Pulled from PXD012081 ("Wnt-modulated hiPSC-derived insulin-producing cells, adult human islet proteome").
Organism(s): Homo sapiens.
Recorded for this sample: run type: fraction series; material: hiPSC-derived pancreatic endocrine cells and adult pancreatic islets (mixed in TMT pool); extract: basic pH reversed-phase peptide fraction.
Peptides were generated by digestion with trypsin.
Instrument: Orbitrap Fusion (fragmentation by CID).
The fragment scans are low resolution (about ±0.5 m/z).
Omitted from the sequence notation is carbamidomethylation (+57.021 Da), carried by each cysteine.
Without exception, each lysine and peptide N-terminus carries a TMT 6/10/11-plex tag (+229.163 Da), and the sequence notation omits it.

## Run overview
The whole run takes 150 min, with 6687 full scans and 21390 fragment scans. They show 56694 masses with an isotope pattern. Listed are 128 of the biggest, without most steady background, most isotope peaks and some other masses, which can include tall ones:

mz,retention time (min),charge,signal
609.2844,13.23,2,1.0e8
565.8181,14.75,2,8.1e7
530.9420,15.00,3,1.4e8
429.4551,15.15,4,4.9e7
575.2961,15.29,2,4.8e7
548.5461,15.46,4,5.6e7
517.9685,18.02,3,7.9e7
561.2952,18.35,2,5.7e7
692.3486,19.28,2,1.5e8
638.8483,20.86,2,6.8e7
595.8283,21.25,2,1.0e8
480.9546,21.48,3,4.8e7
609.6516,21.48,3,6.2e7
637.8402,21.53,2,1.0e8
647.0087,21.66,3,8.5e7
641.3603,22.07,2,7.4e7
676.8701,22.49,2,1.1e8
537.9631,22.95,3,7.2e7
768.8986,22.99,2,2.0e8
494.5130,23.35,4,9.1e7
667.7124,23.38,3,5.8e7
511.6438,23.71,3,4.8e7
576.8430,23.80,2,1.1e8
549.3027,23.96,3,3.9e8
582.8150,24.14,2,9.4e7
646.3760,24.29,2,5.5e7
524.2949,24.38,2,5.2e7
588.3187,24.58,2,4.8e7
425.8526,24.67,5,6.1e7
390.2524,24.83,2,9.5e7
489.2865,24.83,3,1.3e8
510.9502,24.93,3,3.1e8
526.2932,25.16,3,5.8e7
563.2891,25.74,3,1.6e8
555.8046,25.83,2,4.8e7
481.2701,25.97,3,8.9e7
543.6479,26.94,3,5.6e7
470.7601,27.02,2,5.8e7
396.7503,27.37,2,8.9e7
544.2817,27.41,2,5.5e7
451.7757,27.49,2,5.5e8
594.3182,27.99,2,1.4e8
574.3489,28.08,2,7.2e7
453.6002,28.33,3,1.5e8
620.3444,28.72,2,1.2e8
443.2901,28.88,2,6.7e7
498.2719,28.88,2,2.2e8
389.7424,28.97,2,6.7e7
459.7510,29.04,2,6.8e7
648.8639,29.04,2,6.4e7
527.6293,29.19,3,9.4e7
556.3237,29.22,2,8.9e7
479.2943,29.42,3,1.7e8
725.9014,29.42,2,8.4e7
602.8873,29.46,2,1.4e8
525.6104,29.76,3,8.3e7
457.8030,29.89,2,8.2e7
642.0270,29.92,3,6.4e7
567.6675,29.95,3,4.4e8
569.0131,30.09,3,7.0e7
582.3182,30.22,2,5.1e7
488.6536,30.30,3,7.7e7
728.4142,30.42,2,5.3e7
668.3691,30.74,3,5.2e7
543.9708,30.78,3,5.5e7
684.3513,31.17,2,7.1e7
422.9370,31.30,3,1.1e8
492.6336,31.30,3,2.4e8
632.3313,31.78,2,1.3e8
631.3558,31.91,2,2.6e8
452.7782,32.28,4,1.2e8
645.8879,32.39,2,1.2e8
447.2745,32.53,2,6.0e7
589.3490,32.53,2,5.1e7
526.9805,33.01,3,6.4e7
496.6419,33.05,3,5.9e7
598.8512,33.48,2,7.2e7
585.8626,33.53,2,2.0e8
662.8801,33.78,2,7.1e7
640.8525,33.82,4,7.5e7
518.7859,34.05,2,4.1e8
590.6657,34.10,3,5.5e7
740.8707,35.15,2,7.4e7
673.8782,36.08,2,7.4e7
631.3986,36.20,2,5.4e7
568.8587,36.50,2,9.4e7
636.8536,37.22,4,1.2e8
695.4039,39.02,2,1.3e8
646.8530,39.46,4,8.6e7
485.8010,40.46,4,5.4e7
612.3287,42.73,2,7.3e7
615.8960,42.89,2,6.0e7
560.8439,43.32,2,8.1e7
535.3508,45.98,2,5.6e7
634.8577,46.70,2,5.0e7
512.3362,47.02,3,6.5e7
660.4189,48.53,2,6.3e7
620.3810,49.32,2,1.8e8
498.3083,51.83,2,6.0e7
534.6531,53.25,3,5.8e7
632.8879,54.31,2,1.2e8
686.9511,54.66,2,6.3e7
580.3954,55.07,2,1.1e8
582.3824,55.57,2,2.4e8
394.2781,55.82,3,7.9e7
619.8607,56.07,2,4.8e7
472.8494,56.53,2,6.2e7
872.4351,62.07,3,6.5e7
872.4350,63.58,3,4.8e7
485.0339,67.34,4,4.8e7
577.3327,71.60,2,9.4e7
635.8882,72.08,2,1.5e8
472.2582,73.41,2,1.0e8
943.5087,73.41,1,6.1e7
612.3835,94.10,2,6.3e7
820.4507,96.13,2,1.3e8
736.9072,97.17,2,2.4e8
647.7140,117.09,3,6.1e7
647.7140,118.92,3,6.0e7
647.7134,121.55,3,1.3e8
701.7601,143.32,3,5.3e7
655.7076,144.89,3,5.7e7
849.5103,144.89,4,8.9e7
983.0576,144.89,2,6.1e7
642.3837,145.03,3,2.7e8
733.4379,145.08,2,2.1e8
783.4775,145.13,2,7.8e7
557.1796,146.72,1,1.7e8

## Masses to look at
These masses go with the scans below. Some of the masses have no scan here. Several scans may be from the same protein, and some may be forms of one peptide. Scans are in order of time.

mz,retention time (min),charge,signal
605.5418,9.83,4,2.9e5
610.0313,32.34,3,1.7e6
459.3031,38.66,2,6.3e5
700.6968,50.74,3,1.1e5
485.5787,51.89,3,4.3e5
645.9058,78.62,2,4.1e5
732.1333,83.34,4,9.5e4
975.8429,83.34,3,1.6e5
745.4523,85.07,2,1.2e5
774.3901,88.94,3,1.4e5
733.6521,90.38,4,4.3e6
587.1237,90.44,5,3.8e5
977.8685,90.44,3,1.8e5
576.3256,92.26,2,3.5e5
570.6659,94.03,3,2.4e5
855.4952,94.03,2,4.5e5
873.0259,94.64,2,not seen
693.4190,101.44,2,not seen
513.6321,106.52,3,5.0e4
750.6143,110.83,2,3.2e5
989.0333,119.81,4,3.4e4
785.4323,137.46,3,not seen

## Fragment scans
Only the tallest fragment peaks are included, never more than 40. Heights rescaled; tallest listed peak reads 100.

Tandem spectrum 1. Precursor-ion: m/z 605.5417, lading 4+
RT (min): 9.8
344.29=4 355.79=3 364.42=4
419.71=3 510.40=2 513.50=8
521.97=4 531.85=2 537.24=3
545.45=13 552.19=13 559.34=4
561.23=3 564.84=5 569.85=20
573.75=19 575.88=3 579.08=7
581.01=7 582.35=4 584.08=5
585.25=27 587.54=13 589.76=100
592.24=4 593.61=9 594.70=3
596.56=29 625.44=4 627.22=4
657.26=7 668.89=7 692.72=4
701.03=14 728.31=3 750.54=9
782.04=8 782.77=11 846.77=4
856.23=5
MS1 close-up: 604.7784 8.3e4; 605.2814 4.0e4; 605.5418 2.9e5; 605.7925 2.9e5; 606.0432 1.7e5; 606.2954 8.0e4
Sequence: NPEGTQYSSHPQM(+15.99)AAM(+15.99)RPR (strong, 90%)
Matched peaks: y9++ 545.45, b3-H2O 552.19, b4 627.22, y12++ 701.03, b5 728.31, y13++ 782.77, b6 856.23

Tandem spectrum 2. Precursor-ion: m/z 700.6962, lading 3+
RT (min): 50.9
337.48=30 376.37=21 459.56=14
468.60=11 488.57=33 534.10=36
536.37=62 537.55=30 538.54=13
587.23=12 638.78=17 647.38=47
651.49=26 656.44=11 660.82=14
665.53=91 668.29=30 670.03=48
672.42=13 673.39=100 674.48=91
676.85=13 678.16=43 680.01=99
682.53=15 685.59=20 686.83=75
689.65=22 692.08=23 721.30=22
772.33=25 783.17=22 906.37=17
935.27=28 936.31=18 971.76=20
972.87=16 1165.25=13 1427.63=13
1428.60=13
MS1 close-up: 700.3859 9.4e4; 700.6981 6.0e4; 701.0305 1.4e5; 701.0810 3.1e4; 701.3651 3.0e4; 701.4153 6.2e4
Sequence: YQSLGQCVYVHCK (very strong, 99%)
Matched peaks: y3++ 337.48, y1 376.37, y5++ 468.60, b7++ 534.10, y2 536.37, y3 673.39, b4 721.30, y4 772.33, b11++ 783.17, b6 906.37, y5 935.27, y5 M+1 936.31, b10 1427.63, b10 M+1 1428.60

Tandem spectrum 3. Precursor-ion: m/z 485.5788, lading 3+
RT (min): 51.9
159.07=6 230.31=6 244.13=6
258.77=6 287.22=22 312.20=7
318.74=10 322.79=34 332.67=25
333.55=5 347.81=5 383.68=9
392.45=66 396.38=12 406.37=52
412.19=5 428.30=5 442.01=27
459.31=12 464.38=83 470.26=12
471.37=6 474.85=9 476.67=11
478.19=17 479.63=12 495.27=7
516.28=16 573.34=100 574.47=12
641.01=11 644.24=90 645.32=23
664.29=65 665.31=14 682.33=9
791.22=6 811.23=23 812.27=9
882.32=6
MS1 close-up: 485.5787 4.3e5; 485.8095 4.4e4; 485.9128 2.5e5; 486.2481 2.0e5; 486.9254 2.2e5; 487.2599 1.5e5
Sequence: TM(+15.99)WFAGGFHR (very strong, 99%)
Matched peaks: imm W 159.07, y3++ 230.31, y5++ 287.22, y2 312.20, y6++ 322.79, b3++ 332.67, y7++ 396.38, b4++ 406.37, b5++ 442.01, y3 459.31, b6++ 470.26, b2 478.19, parent-H2O+++ 479.63, y4 516.28, y5 573.34, y5 M+1 574.47, b9++ 641.01, y6 644.24, y6 M+1 645.32, b3 664.29, b3 M+1 665.31, y7 791.22, b4 811.23, b4 M+1 812.27, b5 882.32

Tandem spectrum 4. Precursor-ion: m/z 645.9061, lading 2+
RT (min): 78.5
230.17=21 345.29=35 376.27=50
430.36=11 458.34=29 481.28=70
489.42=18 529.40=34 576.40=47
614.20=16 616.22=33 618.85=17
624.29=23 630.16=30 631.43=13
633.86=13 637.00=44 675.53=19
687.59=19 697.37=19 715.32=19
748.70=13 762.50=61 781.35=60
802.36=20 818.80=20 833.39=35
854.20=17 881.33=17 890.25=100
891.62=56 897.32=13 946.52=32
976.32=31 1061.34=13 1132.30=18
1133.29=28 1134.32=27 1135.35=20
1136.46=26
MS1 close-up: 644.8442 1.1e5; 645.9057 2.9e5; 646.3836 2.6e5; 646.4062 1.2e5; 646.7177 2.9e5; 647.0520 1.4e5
Sequence: DLASVSLK (very strong, 99%)
Matched peaks: b1 345.29, y1 376.27, a2 430.36, b2 458.34, y2 489.42, b3 529.40, y3 576.40, b4 616.22, parent-H2O++ 637.00, y4 675.53, b5-H2O 697.37, b5 715.32, y5 762.50, b6 802.36, y6 833.39, y7 946.52

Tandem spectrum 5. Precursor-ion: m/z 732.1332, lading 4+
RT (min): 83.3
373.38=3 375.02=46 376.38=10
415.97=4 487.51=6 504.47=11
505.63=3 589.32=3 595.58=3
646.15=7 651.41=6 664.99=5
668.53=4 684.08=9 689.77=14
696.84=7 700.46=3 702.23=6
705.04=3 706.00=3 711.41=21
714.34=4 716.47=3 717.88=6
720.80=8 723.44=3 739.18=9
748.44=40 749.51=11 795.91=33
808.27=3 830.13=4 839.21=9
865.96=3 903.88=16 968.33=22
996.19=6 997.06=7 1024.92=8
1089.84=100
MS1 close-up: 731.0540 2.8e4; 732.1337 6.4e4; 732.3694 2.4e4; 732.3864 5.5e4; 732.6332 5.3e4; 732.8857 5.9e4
Sequence: QDKPM(+15.99)DTSVLSEEGGEPFQK (very strong, 99%)
Matched peaks: y4++ 375.02, y1 376.38, b3++ 415.97, y2 504.47, y2 M+1 505.63, b6++ 595.58, y3 651.41, b8++ 689.77, b9++ 739.18, y4 748.44, y4 M+1 749.51, b10++ 795.91, b11++ 839.21, b12++ 903.88, b13++ 968.33, b16++ 1089.84

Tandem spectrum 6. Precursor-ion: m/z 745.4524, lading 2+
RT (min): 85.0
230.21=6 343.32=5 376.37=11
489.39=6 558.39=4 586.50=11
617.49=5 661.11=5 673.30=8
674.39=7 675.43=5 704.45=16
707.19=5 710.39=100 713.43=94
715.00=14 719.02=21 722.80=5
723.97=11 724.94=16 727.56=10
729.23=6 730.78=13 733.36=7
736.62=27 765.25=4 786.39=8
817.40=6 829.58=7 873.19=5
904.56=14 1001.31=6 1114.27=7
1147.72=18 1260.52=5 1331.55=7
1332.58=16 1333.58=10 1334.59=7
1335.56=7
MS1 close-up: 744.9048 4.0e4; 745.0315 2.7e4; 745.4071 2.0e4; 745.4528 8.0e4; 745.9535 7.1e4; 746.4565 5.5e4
Sequence: INESLSQLK (very strong, 99%)
Matched peaks: b1 343.32, y1 376.37, y2 489.39, a3 558.39, b3 586.50, y3 617.49, b4 673.30, y4 704.45, parent-H2O++ 736.62, b5 786.39, y5 817.40, y6 904.56, b7 1001.31, y8 1147.72

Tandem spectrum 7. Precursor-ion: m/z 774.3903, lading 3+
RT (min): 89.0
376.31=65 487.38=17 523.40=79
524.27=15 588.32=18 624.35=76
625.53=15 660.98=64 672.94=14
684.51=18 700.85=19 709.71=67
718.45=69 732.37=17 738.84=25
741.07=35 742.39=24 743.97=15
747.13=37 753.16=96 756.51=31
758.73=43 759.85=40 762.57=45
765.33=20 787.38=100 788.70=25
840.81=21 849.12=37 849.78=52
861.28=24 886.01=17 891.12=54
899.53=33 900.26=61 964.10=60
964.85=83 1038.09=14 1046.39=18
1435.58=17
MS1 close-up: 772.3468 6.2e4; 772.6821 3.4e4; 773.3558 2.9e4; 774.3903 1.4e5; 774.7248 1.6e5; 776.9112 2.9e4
Sequence: GSLTGSETDNEDVYTFK (very strong, 99%)
Matched peaks: y1 376.31, b3 487.38, y2 523.40, y2 M+1 524.27, b4 588.32, y3 624.35, y3 M+1 625.53, b11++ 660.98, b12++ 718.45, b6 732.37, b13-H2O++ 758.73, y4 787.38, b14-H2O++ or b14-NH3++ 840.81, b14++ 849.78, b7 861.28, b15-H2O++ 891.12, b15++ 900.26, b12 1435.58

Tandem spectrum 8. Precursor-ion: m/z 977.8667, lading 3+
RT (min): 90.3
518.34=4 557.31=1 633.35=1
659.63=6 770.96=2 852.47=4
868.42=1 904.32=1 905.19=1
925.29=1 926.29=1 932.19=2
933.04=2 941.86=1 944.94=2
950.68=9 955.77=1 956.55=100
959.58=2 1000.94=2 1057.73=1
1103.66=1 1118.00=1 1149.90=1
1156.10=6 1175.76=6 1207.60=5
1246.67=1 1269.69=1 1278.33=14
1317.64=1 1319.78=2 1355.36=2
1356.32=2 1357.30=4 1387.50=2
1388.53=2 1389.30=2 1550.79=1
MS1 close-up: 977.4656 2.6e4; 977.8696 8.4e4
Sequence: M(+15.99)PFPVNHGASSEDTLLKDAAK (very strong, 99%)
Matched peaks: y3 518.34, y8++ 659.63, y18++ 1156.10, b18++ 1207.60, y20++ 1278.33

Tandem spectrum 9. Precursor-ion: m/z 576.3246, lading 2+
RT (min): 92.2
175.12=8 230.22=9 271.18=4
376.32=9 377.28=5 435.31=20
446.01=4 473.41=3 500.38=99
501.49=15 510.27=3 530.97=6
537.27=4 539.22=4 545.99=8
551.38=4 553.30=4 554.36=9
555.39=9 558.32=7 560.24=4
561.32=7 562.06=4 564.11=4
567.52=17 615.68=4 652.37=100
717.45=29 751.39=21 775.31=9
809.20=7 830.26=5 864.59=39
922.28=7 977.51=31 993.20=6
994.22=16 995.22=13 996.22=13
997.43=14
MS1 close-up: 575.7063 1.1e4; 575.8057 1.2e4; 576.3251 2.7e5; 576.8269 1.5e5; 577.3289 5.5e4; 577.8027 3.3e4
Sequence: FCDVLLR (very strong, 99%)
Matched peaks: y1 175.12, y2-NH3 271.18, b1 377.28, y4 500.38, y4 M+1 501.49, b2 537.27, parent-H2O++ 567.52, b3 652.37, b4 751.39, y6 775.31, b5 864.59, b6 977.51

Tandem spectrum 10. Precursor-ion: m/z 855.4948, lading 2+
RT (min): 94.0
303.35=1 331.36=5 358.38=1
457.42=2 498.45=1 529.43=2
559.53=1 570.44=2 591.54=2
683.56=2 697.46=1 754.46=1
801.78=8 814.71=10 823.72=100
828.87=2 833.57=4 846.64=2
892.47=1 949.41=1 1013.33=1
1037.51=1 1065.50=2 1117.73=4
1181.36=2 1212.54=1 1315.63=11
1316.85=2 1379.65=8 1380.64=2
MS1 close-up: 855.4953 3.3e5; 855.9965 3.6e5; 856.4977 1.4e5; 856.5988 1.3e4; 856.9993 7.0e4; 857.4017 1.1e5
Sequence: TPTPAGPTIM(+15.99)PLIR (strong, 90%)
Matched peaks: b1 331.36, b3 529.43, b7-H2O 833.57, b9 1065.50, y11 1181.36, b10 1212.54, y13 1379.65, y13 M+1 1380.64

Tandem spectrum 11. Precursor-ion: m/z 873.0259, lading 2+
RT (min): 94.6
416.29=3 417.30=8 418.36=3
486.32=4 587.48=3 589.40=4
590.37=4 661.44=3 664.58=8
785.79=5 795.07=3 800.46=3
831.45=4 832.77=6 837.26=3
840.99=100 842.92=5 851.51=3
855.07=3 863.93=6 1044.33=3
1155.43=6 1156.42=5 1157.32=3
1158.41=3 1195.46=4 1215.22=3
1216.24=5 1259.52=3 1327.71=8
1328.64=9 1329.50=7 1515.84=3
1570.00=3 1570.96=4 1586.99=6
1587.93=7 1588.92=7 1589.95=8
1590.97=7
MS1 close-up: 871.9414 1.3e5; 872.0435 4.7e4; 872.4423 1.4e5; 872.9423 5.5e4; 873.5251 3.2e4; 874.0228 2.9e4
Sequence: QQPM(+15.99)ALAVALTK (weak, 60%)
Matched peaks: y6++ 416.29, b2 486.32, y3 590.37, y4 661.44, y6 831.45, parent-H2O++ 863.93, b9 1155.43, b9 M+1 1156.42, y10 1259.52

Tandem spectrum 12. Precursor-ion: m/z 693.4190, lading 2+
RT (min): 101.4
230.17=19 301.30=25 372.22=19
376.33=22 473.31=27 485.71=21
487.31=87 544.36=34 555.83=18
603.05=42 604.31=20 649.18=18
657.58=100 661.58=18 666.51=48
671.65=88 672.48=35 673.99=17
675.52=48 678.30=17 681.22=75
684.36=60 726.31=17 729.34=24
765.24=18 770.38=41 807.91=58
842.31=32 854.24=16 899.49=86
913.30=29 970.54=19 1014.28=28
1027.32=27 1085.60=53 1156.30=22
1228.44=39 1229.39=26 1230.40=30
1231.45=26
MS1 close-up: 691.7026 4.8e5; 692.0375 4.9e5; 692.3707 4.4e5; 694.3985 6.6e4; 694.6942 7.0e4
Sequence: AATALLEAGLAR (very strong, 99%)
Matched peaks: b1 301.30, b2 372.22, b3 473.31, y5 487.31, b4 544.36, b5 657.58, parent-H2O++ 684.36, y7 729.34, b6 770.38, y8 842.31, b7 899.49, y9 913.30, b8 970.54, b9 1027.32, y11 1085.60

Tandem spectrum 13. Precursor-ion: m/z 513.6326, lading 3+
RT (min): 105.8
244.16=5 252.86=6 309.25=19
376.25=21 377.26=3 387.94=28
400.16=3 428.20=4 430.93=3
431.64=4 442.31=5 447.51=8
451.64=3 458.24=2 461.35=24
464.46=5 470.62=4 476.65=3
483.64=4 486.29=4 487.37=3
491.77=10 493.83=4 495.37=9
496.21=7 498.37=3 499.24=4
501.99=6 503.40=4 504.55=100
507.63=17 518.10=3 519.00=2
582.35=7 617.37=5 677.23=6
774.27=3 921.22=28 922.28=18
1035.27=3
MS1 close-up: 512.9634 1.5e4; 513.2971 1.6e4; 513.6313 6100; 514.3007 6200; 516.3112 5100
Sequence: CEVFRELK (very weak, 30%); else TFEISDIGAK (very weak, 10%); else AFNDPFIQK picked at isotope +1 (very weak, 10%)
Matched peaks (first sequence): y1 376.25, y1 M+1 377.26, y4++ 387.94, y5++ or b5++ 461.35, parent-H2O+++ 507.63, b7++ 582.35, y4 774.27, b5 or y5 921.22

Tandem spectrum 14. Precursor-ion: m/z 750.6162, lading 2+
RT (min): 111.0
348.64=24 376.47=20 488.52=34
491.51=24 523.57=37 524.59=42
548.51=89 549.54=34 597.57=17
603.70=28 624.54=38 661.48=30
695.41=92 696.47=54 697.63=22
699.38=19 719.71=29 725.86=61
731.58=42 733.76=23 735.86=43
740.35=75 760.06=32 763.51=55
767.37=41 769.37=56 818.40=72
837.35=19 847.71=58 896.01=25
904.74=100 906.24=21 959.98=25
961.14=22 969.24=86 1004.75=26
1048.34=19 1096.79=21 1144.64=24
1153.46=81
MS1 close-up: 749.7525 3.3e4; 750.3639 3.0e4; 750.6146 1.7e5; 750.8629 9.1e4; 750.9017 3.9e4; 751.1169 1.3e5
Sequence: not identified

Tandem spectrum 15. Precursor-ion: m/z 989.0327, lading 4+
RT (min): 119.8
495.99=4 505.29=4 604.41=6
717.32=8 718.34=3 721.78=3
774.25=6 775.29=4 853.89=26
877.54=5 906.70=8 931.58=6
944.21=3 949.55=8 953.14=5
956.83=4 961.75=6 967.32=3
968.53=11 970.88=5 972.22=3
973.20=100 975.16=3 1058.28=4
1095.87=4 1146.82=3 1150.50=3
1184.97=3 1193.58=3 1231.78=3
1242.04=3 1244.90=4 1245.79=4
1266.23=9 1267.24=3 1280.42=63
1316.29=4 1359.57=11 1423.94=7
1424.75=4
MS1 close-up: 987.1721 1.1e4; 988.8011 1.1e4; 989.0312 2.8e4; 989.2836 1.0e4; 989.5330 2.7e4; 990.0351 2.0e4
Sequence: TSSVLGM(+15.99)SVESAPAVEEEKGEELEQKEK (very strong, 99%)
Matched peaks: b4 604.41, b5 717.32, b5 M+1 718.34, y16+++ 853.89, y19+++ 949.55, y10++ 953.14, y13++ 1146.82, y15++ 1231.78, y16++ 1280.42, y18++ 1359.57, y19++ 1423.94

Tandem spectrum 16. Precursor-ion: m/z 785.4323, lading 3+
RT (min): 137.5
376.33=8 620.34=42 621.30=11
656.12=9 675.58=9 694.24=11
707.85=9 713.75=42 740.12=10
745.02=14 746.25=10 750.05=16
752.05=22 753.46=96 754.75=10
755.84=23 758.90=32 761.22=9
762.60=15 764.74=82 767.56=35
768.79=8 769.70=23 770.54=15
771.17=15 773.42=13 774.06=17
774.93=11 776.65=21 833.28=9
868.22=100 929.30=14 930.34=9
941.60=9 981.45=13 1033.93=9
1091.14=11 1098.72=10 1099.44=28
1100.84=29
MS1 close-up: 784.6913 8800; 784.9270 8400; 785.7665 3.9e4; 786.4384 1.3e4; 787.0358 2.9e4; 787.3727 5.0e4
Sequence: YTSLRPGPPLNPPDFQGLR (strong, 90%)
Matched peaks: y5 620.34, y5 M+1 621.30, b4 694.24, b11++ 713.75, b14++ 868.22, y8 929.30, y8 M+1 930.34, b15++ 941.60, y18++ 981.45, b17++ 1033.93

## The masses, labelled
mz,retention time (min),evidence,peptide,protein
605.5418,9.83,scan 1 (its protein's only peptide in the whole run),NPEGTQYSSHPQM(+15.99)AAM(+15.99)RPR,TOX (rests on one peptide)
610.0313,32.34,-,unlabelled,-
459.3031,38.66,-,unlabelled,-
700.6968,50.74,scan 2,YQSLGQCVYVHCK,PTPMT1
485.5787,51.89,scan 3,TM(+15.99)WFAGGFHR,LPCAT1
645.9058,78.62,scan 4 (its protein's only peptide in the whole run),DLASVSLK,DDX27 (rests on one peptide)
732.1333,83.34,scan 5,QDKPM(+15.99)DTSVLSEEGGEPFQK,TP53BP1
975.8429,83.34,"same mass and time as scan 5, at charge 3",QDKPM(+15.99)DTSVLSEEGGEPFQK,TP53BP1
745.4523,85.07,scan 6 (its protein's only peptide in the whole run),INESLSQLK,HES1 (rests on one peptide)
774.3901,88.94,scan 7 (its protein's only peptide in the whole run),GSLTGSETDNEDVYTFK,GAB2 (rests on one peptide)
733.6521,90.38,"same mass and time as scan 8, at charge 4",M(+15.99)PFPVNHGASSEDTLLKDAAK,UCHL1
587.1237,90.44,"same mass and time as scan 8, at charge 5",M(+15.99)PFPVNHGASSEDTLLKDAAK,UCHL1
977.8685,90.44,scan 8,M(+15.99)PFPVNHGASSEDTLLKDAAK,UCHL1
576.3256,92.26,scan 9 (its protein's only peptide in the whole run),FCDVLLR,PATZ1 (rests on one peptide)
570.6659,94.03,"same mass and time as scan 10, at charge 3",TPTPAGPTIM(+15.99)PLIR,QKI
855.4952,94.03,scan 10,TPTPAGPTIM(+15.99)PLIR,QKI
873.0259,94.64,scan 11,QQPM(+15.99)ALAVALTK (uncertain),"GAA, if the peptide is right"
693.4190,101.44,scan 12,AATALLEAGLAR,PTPMT1
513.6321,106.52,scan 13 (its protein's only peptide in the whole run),CEVFRELK (only a guess),"LALBA of Bos taurus, a contaminant, if the peptide is right (rests on one peptide)"
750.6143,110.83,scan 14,unlabelled,-
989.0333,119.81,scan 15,TSSVLGM(+15.99)SVESAPAVEEEKGEELEQKEK,TP53BP1
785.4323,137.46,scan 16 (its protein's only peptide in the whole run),YTSLRPGPPLNPPDFQGLR,CNTROB (rests on one peptide)

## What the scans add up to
- Scans 2 and 12: 2 peptides of Phosphatidylglycerophosphatase and protein-tyrosine phosphatase 1 (PTPMT1, Q8WUK0). These scans cover residues 2-13 and 121-133 of its 201 residues.
- Scans 5 and 15: 2 peptides of TP53-binding protein 1 (TP53BP1, Q12888). These scans cover residues 117-144 and 388-407 of its 1972 residues.